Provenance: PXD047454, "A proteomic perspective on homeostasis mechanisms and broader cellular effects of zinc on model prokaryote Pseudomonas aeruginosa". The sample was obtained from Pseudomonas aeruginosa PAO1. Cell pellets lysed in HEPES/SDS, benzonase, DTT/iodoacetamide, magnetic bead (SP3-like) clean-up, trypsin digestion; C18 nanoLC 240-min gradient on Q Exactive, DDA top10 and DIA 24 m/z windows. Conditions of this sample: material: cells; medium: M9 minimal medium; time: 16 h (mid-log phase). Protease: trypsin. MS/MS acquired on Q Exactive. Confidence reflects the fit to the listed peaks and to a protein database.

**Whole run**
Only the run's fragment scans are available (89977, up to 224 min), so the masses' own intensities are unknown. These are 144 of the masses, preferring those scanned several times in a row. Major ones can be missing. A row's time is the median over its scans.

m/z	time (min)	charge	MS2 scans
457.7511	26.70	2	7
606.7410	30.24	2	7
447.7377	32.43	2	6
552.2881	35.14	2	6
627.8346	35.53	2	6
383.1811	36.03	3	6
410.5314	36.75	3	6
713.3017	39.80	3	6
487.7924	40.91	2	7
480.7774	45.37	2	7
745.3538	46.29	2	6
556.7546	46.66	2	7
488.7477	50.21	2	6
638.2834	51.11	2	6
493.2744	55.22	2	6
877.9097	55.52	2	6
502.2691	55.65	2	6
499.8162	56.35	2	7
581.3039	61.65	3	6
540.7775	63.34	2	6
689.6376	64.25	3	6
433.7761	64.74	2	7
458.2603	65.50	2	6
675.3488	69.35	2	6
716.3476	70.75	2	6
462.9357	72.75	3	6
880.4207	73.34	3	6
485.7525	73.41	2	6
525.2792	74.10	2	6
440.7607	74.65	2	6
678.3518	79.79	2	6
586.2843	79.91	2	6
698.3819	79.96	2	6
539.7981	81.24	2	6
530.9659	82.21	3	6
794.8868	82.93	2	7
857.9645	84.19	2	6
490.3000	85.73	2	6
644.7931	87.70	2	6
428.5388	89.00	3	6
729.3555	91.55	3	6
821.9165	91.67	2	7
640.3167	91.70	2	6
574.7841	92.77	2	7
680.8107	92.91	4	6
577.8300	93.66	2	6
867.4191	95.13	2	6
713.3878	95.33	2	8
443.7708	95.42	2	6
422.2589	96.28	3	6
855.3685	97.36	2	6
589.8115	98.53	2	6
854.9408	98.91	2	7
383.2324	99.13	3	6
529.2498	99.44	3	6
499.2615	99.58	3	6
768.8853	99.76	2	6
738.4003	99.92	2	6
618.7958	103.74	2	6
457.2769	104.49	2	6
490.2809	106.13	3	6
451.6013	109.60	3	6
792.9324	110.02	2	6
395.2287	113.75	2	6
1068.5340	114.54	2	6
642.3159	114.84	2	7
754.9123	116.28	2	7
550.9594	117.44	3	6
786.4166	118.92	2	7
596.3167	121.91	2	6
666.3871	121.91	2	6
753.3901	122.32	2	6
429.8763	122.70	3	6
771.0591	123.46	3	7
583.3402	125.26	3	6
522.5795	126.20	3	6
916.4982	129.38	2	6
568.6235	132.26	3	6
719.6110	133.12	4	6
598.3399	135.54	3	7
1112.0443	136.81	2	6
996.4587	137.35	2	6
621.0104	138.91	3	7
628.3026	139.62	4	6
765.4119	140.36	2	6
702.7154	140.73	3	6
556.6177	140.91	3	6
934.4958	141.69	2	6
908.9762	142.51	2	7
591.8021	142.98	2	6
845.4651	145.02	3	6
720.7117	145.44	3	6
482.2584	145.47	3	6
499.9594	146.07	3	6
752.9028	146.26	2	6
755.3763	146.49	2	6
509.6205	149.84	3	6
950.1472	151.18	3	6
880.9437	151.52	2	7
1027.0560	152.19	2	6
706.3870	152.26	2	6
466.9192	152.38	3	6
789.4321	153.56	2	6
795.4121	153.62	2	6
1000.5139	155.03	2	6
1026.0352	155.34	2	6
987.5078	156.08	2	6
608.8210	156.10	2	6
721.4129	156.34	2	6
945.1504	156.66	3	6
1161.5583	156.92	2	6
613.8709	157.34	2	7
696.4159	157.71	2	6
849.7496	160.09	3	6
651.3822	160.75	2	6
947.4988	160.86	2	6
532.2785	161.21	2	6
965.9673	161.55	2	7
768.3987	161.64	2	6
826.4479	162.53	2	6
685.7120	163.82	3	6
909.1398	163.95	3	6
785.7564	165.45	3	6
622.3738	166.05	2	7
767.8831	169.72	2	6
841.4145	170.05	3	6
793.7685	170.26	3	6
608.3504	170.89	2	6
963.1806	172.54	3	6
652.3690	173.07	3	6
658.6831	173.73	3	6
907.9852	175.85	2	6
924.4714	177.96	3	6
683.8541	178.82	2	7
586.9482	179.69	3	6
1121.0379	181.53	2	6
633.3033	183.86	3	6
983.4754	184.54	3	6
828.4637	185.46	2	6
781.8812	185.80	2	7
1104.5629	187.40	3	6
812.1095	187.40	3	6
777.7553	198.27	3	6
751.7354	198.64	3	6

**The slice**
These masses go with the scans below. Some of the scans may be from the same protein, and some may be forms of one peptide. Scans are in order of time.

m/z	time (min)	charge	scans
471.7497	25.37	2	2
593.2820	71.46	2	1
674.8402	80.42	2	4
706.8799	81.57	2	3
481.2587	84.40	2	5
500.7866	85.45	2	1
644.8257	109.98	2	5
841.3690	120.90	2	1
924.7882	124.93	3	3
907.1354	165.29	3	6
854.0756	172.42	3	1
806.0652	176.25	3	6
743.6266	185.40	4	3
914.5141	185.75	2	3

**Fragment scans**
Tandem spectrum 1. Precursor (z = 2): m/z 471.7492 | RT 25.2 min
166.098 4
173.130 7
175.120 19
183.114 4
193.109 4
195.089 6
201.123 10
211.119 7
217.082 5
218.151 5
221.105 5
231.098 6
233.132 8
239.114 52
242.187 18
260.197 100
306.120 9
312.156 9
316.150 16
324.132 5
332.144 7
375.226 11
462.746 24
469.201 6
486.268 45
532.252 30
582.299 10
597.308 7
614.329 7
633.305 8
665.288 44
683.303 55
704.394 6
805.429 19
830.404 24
Match: HTETVDLK
Confidence in the match: 99%
Competing matches: -
Source protein: Elongation factor 4 (lepA, Q9I5G8)
Assignments:
  260.197 y2 +LK
  375.226 y3 +D
  704.394 y6 +ETV
  805.429 y7 +T
  239.114 b2 +HT
  469.201 b4 +ET
  683.303 b6 +VD
  242.187 y2-H2O
  221.105 b2-H2O
  665.288 b6-H2O
  211.119 a2
  462.746 prec-H2O 2+
  173.130 int. TV-CO
  183.114 int. TV-H2O
  201.123 int. TV
  231.098 int. TE
  316.150 int. TVD
  332.144 int. TET

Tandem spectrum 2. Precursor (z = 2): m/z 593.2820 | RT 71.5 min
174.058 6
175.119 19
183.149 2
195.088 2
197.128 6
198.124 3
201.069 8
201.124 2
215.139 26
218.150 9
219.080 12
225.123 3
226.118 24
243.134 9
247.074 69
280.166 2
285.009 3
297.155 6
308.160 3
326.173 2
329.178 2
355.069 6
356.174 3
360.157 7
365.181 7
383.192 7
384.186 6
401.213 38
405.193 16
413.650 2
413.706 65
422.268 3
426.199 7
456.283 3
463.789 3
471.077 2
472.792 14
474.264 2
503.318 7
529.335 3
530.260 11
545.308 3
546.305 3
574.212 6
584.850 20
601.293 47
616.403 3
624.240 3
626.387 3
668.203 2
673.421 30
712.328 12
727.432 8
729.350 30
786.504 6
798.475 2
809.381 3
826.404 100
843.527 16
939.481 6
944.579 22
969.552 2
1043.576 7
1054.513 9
Match: MDLPQAEPER
Confidence in the match: 99%
Competing matches: -
Source protein: Elongation factor 4 (lepA, Q9I5G8)
Assignments:
  175.119 y1 +R
  401.213 y3 +PE
  530.260 y4 +E
  601.293 y5 +A
  729.350 y6 +Q
  365.181 y6 2+
  826.404 y7 +P
  413.706 y7 2+
  939.481 y8 +L
  1054.513 y9 +D
  247.074 b2 +MD
  360.157 b3 +L
  384.186 y3-NH3
  712.328 y6-NH3
  356.174 y6-H2O 2+
  809.381 y7-NH3
  405.193 y7-NH3 2+
  219.080 a2
  198.124 int. PQ-CO
  226.118 int. PQ
  297.155 int. PQA
  326.173 int. DLP
  426.199 int. PQAE

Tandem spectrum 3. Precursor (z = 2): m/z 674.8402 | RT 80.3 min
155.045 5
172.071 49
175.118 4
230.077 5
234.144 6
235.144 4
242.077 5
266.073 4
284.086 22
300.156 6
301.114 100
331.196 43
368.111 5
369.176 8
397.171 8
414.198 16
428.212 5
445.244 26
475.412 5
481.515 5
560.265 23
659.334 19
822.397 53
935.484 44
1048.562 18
Match: NGEIIYVDNPSK
Confidence in the match: 99%
Competing matches: -
Source protein: Elongation factor 4 (lepA, Q9I5G8)
Assignments:
  234.144 y2 +SK
  331.196 y3 +P
  445.244 y4 +N
  560.265 y5 +D
  659.334 y6 +V
  822.397 y7 +Y
  935.484 y8 +I
  1048.562 y9 +I
  172.071 b2 +NG
  301.114 b3 +E
  414.198 b4 +I
  428.212 y4-NH3
  155.045 b2-NH3
  284.086 b3-NH3
  397.171 b4-NH3
  230.077 int. DN
  300.156 int. GEI

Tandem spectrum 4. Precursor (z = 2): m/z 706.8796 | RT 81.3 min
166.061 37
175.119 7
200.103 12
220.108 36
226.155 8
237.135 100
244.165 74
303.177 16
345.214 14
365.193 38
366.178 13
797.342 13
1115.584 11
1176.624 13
Match: VHQVDSVGVFTPK
Confidence in the match: 90%
Competing matches: -
Source protein: Elongation factor 4 (lepA, Q9I5G8)
Assignments:
  244.165 y2 +PK
  345.214 y3 +T
  1176.624 y11
  237.135 b2 +VH
  365.193 b3 +Q
  226.155 y2-H2O

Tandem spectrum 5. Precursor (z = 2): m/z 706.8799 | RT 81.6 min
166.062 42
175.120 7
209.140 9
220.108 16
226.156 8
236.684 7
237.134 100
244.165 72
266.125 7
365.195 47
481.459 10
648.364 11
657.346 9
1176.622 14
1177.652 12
The same precursor as scan 4 and at about the same time. The peaks in common include scan 4's b2, b3, y2 and y11.
Match: VHQVDSVGVFTPK
Confidence in the match: 90%
Competing matches: -
Source protein: Elongation factor 4 (lepA, Q9I5G8)
Assignments:
  244.165 y2 +PK
  648.364 y6
  1176.622 y11
  657.346 y12 2+ +H
  237.134 b2 +VH
  365.195 b3 +Q
  226.156 y2-H2O
  209.140 a2
  266.125 int. HQ

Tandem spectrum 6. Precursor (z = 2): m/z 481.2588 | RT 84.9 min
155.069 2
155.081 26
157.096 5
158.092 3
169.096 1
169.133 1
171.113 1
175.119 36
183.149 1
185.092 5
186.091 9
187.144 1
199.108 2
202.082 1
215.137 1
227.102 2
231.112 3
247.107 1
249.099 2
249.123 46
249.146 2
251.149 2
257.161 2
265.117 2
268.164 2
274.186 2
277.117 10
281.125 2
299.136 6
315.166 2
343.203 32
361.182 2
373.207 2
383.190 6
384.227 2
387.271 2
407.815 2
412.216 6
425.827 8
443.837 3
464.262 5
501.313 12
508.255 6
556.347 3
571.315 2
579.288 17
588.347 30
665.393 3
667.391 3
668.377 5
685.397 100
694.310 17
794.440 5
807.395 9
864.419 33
Match: FEPSNLVR
Confidence in the match: 99%
Competing matches: -
Source protein: Elongation factor 4 (lepA, Q9I5G8)
Assignments:
  175.119 y1 +R
  274.186 y2 +V
  387.271 y3 +L
  501.313 y4 +N
  588.347 y5 +S
  685.397 y6 +P
  343.203 y6 2+
  277.117 b2 +FE
  158.092 y1-NH3
  257.161 y2-NH3
  571.315 y5-NH3
  667.391 y6-H2O
  668.377 y6-NH3
  249.123 a2
  157.096 int. PS-CO
  185.092 int. PS
  199.108 int. EP-CO
  202.082 int. SN
  227.102 int. EP
  281.125 int. PSN-H2O
  299.136 int. PSN
  315.166 int. SNL
  412.216 int. PSNL
Another precursor seems to contribute: PGIDAFADR [z=2] - b2 155.081, b3 268.164, y3 361.182, b4 383.190, y5 579.288, y6 694.310, y7 807.395, y8 864.419

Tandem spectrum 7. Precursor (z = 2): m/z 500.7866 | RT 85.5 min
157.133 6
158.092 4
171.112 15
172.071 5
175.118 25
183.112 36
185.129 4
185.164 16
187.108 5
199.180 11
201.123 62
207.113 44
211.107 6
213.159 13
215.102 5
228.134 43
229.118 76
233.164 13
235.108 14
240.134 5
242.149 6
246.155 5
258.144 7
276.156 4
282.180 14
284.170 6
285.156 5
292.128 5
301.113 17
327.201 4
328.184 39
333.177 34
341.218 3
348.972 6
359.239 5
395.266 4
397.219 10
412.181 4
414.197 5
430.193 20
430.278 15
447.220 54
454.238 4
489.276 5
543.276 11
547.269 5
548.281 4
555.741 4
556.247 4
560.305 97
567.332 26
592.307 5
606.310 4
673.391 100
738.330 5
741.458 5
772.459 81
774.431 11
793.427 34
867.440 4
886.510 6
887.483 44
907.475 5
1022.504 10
Match: LDVLINGEK
Confidence in the match: 99%
Competing matches: -
Source protein: Elongation factor 4 (lepA, Q9I5G8)
Assignments:
  276.156 y2 +EK
  333.177 y3 +G
  447.220 y4 +N
  560.305 y5 +I
  673.391 y6 +L
  772.459 y7 +V
  887.483 y8 +D
  229.118 b2 +LD
  328.184 b3 +V
  258.144 y2-H2O
  430.193 y4-NH3
  543.276 y5-NH3
  211.107 b2-H2O
  201.123 a2
  172.071 int. NG
  185.164 int. VL-CO
  187.108 int. DV-CO
  213.159 int. VL
  215.102 int. DV
  228.134 int. IN
  285.156 int. ING
  301.113 int. NGE
  341.218 int. LIN
  414.197 int. INGE
Another precursor seems to contribute: YAGLADNPEHALAR [z=3] - y1 175.118, b2 235.108, y2 246.155, b3 292.128, y3 359.239, y4 430.278, y5 567.332, y7 793.427, y8 907.475, y9 1022.504

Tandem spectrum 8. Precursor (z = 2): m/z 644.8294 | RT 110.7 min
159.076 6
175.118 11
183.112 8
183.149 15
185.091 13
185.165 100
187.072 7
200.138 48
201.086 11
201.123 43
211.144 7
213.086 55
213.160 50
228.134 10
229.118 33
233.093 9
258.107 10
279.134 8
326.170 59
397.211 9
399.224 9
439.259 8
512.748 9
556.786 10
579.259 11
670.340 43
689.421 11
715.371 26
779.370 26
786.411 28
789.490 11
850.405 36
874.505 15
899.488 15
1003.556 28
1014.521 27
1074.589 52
Match: LPDLASIQEM[Oxidation]R
Confidence in the match: 99%
Competing matches: -
Source protein: Elongation factor 4 (lepA, Q9I5G8)
Assignments:
  175.118 y1 +R
  579.259 y4 +QEM[Oxidation]
  779.370 y6 +SI
  850.405 y7 +A
  211.144 b2 +LP
  326.170 b3 +D
  439.259 b4 +L
  715.371 y6-CH4SO
  786.411 y7-CH4SO
  899.488 y8-CH4SO
  1014.521 y9-CH4SO
  183.149 a2

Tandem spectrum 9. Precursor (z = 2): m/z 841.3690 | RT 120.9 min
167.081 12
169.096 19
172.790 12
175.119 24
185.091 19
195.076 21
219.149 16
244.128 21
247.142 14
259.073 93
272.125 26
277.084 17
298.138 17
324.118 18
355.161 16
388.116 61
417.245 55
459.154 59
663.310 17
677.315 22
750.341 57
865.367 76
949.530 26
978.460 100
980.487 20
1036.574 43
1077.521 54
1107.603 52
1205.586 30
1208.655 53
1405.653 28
Match: EM[Oxidation]EAQVLDSMDLER
Confidence in the match: 90%
Competing matches: -
Source protein: Elongation factor 4 (lepA, Q9I5G8)
Assignments:
  175.119 y1 +R
  417.245 y3 +LE
  663.310 y5 +MD
  750.341 y6 +S
  865.367 y7 +D
  978.460 y8 +L
  1077.521 y9 +V
  1205.586 y10 +Q
  1405.653 y12 +EA
  277.084 b2 +EM[Oxidation]
  259.073 b2-H2O
  388.116 b3-H2O
  459.154 b4-H2O
Another precursor seems to contribute: DGVTTTASGLQYEIVK [z=2] - b3 272.125, y8 949.530, y10 1107.603, y11 1208.655

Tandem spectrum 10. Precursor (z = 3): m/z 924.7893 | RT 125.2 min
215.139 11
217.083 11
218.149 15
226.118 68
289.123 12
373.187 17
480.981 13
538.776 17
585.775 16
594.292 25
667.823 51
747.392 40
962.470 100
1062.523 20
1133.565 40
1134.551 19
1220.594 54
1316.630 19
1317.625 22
Match: none found

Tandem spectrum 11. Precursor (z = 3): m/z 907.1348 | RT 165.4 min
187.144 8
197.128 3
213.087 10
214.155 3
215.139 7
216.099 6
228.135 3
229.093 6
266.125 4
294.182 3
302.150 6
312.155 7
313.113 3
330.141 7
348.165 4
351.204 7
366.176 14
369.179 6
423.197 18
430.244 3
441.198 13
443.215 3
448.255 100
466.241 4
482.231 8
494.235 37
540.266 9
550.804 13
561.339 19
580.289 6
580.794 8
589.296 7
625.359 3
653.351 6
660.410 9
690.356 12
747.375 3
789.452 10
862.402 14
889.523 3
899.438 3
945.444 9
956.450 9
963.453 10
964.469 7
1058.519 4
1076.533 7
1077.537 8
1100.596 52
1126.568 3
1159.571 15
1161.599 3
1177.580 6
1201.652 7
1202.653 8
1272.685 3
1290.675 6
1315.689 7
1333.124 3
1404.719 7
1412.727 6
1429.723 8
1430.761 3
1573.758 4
Match: DIHGAPVGDTLTLNNTPDVEVLPGFK
Confidence in the match: 99%
Competing matches: -
Source protein: Elongation factor 4 (lepA, Q9I5G8)
Assignments:
  294.182 y2 +FK
  351.204 y3 +G
  448.255 y4 +P
  561.339 y5 +L
  660.410 y6 +V
  789.452 y7 +E
  1100.596 y10 +PDV
  550.804 y10 2+
  1201.652 y11 +T
  1315.689 y12 +N
  1429.723 y13 +N
  366.176 b3 +DIH
  423.197 b4 +G
  494.235 b5 +A
  690.356 b7 +PV
  747.375 b8 +G
  862.402 b9 +D
  963.453 b10 +T
  482.231 b10 2+
  1076.533 b11 +L
  1177.580 b12 +T
  589.296 b12 2+
  1290.675 b13 +L
  1404.719 b14 +N
  430.244 y4-H2O
  1412.727 y13-NH3
  348.165 b3-H2O
  945.444 b10-H2O
  1058.519 b11-H2O
  1159.571 b12-H2O
  580.289 b12-H2O 2+
  466.241 a5
  187.144 int. TL-CO
  197.128 int. PV
  213.087 int. PD
  215.139 int. TL
  216.099 int. NT
  228.135 int. LN
  229.093 int. NN
  266.125 int. HGA
  302.150 int. PGF
  312.155 int. PDV
  330.141 int. NNT
  369.179 int. PVGD
  441.198 int. PDVE
  443.215 int. DVEV
  540.266 int. PDVEV
  653.351 int. PDVEVL
  580.794 b12-H2O 2+ 13C
  1077.537 b11 13C
  1202.653 y11 13C

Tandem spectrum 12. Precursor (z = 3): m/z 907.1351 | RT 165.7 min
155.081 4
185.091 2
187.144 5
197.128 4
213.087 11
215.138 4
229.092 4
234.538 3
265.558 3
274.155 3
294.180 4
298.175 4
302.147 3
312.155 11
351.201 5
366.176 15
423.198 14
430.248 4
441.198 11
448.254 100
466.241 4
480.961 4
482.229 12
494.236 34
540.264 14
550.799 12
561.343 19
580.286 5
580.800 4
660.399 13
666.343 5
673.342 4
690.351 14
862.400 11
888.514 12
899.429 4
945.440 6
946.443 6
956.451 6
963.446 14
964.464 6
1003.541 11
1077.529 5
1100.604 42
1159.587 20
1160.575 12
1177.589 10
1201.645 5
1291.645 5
The same precursor as scan 11 and at about the same time. Recurring here: scan 11's y2, y3, y4, y5, y6, y10, y10 2+ and y11.
Match: DIHGAPVGDTLTLNNTPDVEVLPGFK
Confidence in the match: 99%
Competing matches: -
Source protein: Elongation factor 4 (lepA, Q9I5G8)
Assignments:
  294.180 y2 +FK
  351.201 y3 +G
  448.254 y4 +P
  561.343 y5 +L
  660.399 y6 +V
  888.514 y8 +VE
  1003.541 y9 +D
  1100.604 y10 +P
  550.799 y10 2+
  1201.645 y11 +T
  366.176 b3 +DIH
  423.198 b4 +G
  494.236 b5 +A
  690.351 b7 +PV
  862.400 b9 +GD
  963.446 b10 +T
  482.229 b10 2+
  1177.589 b12 +LT
  945.440 b10-H2O
  1159.587 b12-H2O
  580.286 b12-H2O 2+
  466.241 a5
  155.081 int. PG
  185.091 int. PD-CO
  187.144 int. TL-CO
  197.128 int. PV
  213.087 int. PD
  215.138 int. TL
  229.092 int. NN
  302.147 int. PGF
  312.155 int. PDV
  441.198 int. PDVE
  540.264 int. PDVEV
  946.443 b10-H2O 13C

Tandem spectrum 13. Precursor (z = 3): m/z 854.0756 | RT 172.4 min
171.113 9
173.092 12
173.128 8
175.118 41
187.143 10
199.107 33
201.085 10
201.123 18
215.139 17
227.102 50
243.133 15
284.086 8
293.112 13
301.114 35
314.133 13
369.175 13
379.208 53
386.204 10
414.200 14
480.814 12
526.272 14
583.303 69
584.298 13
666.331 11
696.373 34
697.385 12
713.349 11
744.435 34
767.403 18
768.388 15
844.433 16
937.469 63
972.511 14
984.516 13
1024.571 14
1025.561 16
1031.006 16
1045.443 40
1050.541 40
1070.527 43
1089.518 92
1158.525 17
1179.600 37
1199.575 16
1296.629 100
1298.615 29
Match: LTLNDSSLQYEPESSEALGFGFR
Confidence in the match: 99%
Competing matches: -
Source protein: Elongation factor 4 (lepA, Q9I5G8)
Assignments:
  175.118 y1 +R
  379.208 y3 +GF
  526.272 y4 +F
  583.303 y5 +G
  696.373 y6 +L
  1070.527 y10
  1199.575 y11 +E
  1296.629 y12 +P
  713.349 y13 2+ +E
  215.139 b2 +LT
  844.433 b8
  972.511 b9 +Q
  187.143 a2
  314.133 int. PES

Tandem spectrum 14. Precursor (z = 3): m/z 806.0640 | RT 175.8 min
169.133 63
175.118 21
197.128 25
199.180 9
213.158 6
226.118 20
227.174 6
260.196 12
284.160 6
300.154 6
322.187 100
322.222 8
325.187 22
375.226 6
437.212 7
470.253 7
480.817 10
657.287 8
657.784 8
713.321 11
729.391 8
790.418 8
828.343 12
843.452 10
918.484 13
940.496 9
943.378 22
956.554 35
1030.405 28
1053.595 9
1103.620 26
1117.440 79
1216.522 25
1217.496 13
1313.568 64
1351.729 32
Match: VKPQVYAGLFPVSSDDFEDFR
Confidence in the match: 99%
Competing matches: -
Source protein: Elongation factor 4 (lepA, Q9I5G8)
Assignments:
  175.118 y1 +R
  322.187 y2 +F
  437.212 y3 +D
  713.321 y5 +FE
  828.343 y6 +D
  943.378 y7 +D
  1030.405 y8 +S
  1117.440 y9 +S
  1313.568 y11 +PV
  657.287 y11 2+
  956.554 b9
  1103.620 b10 +F
  169.133 int. PV-CO
  197.128 int. PV
  226.118 int. PQ
  284.160 int. PVS
  325.187 int. PQV
  657.784 y11 2+ 13C

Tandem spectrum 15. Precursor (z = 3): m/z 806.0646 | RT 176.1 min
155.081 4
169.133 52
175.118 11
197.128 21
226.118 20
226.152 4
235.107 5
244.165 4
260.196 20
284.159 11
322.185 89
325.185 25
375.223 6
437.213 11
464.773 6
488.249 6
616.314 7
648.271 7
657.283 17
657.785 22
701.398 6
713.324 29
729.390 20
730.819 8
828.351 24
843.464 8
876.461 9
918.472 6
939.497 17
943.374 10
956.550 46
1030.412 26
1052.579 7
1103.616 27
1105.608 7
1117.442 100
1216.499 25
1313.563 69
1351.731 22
The same precursor as scan 14 and at about the same time. Recurring here: that scan's y3, y5, y6, y7, y8, y9, y11 and y11 2+.
Match: VKPQVYAGLFPVSSDDFEDFR
Confidence in the match: 99%
Competing matches: -
Source protein: Elongation factor 4 (lepA, Q9I5G8)
Assignments:
  175.118 y1 +R
  322.185 y2 +F
  437.213 y3 +D
  713.324 y5 +FE
  828.351 y6 +D
  943.374 y7 +D
  1030.412 y8 +S
  1117.442 y9 +S
  1216.499 y10 +V
  1313.563 y11 +P
  657.283 y11 2+
  730.819 y12 2+ +F
  843.464 b8
  956.550 b9 +L
  1103.616 b10 +F
  648.271 y11-H2O 2+
  169.133 int. PV-CO
  197.128 int. PV
  226.118 int. PQ
  226.152 int. KP
  235.107 int. YA
  284.159 int. PVS
  325.185 int. PQV
  488.249 int. PQVY
  657.785 y11 2+ 13C

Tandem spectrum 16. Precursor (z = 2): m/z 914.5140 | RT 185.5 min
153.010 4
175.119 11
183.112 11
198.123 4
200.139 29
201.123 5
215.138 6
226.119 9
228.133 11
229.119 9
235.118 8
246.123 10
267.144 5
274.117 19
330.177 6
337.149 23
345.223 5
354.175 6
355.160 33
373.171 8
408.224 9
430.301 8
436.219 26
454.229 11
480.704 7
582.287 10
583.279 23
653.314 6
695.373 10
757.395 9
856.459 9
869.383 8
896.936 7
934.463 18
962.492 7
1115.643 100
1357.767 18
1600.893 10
Match: QVGSVEIPQEAFLAVLK
Confidence in the match: 90%
Competing matches: -
Source protein: Elongation factor 4 (lepA, Q9I5G8)
Assignments:
  430.301 y4
  1115.643 y10
  1357.767 y12 +EI
  1600.893 y15 +GSV
  228.133 b2 +QV
  267.144 b3-H2O
  354.175 b4-H2O
  355.160 b4-NH3
  454.229 b5-NH3
  582.287 b6-H2O
  695.373 b7-H2O
  200.139 a2
  198.123 int. PQ-CO
  201.123 int. VE-CO
  226.119 int. PQ
  229.119 int. VE
  373.171 int. GSVE

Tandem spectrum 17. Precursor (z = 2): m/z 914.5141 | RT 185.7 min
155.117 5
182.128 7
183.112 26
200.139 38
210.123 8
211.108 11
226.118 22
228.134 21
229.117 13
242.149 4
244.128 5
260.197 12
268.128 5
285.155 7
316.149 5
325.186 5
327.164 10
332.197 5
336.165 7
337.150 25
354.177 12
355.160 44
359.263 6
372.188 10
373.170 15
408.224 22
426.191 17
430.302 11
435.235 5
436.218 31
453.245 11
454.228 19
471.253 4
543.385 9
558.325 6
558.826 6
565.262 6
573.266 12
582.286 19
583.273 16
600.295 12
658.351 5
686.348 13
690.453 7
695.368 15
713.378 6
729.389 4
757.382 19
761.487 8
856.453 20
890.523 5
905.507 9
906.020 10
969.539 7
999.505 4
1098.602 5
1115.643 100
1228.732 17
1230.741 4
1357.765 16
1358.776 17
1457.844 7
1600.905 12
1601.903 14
The same precursor as scan 16 and at about the same time. The peaks in common include scan 16's b2, y4, y10, y12 and y15.
Match: QVGSVEIPQEAFLAVLK
Confidence in the match: 99%
Competing matches: -
Source protein: Elongation factor 4 (lepA, Q9I5G8)
Assignments:
  260.197 y2 +LK
  359.263 y3 +V
  430.302 y4 +A
  543.385 y5 +L
  690.453 y6 +F
  761.487 y7 +A
  890.523 y8 +E
  1115.643 y10 +PQ
  558.325 y10 2+
  1228.732 y11 +I
  1357.765 y12 +E
  1600.905 y15 +GSV
  228.134 b2 +QV
  285.155 b3 +G
  372.188 b4 +S
  471.253 b5 +V
  600.295 b6 +E
  713.378 b7 +I
  1098.602 y10-NH3
  210.123 b2-H2O
  211.108 b2-NH3
  268.128 b3-NH3
  354.177 b4-H2O
  355.160 b4-NH3
  453.245 b5-H2O
  454.228 b5-NH3
  582.286 b6-H2O
  583.273 b6-NH3
  695.368 b7-H2O
  200.139 a2
  905.507 prec-H2O 2+
  226.118 int. PQ
  229.117 int. VE
  244.128 int. VGS
  316.149 int. SVE
  332.197 int. AFL
  373.170 int. GSVE
  573.266 int. PQEAF
  686.348 int. PQEAFL
  558.826 y10 2+ 13C
  1358.776 y12 13C
  1601.903 y15 13C

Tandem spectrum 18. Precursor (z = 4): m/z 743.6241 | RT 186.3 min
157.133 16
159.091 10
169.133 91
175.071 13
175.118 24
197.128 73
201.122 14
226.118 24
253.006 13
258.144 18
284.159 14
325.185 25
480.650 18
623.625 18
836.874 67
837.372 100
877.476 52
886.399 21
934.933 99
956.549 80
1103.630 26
Compared with scan 15, the neutral mass is about 555.30 Da heavier. Shared peaks include that scan's b9 and b10. Moved by the same mass, divided by the ion's charge: that scan's y2 to 877.476 (y7 here), y11 2+ to 934.933 (y16 2+ here).
Match: VKPQVYAGLFPVSSDDFEDFRDALQK
Confidence in the match: 60%
Competing matches: another sequence or form (40%)
Source protein: Elongation factor 4 (lepA, Q9I5G8), if the peptide is right
Assignments:
  877.476 y7
  836.874 y14 2+
  886.399 y15 2+ +V
  934.933 y16 2+ +P
  623.625 y16 3+
  956.549 b9
  1103.630 b10 +F
  258.144 y2-NH3
  169.133 int. PV-CO
  175.071 int. SS
  197.128 int. PV
  226.118 int. PQ
  284.159 int. PVS
  325.185 int. PQV
  837.372 y14 2+ 13C

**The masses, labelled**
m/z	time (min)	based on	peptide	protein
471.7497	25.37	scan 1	HTETVDLK	lepA
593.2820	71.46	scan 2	MDLPQAEPER	lepA
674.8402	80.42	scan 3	NGEIIYVDNPSK	lepA
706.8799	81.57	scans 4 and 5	VHQVDSVGVFTPK	lepA
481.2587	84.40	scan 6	FEPSNLVR	lepA
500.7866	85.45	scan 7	LDVLINGEK	lepA
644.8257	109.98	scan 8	LPDLASIQEM[Oxidation]R	lepA
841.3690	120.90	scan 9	EM[Oxidation]EAQVLDSMDLER	lepA
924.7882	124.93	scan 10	no label	-
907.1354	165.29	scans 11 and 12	DIHGAPVGDTLTLNNTPDVEVLPGFK	lepA
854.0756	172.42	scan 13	LTLNDSSLQYEPESSEALGFGFR	lepA
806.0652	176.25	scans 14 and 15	VKPQVYAGLFPVSSDDFEDFR	lepA
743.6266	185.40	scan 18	VKPQVYAGLFPVSSDDFEDFRDALQK (uncertain)	lepA, if the peptide is right
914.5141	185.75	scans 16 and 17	QVGSVEIPQEAFLAVLK	lepA

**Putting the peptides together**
- Scans 1, 2, 3, 4, 5, 6, 7, 8, 9, 11, 12, 13, 14, 15, 16 and 17: 12 peptides of Elongation factor 4 (lepA, Q9I5G8). These scans cover residues 38-51, 136-145, 234-254, 267-292, 294-314, 320-342, 381-403, 478-494 and 580-596 of its 599 residues. Scan 18 may belong here too.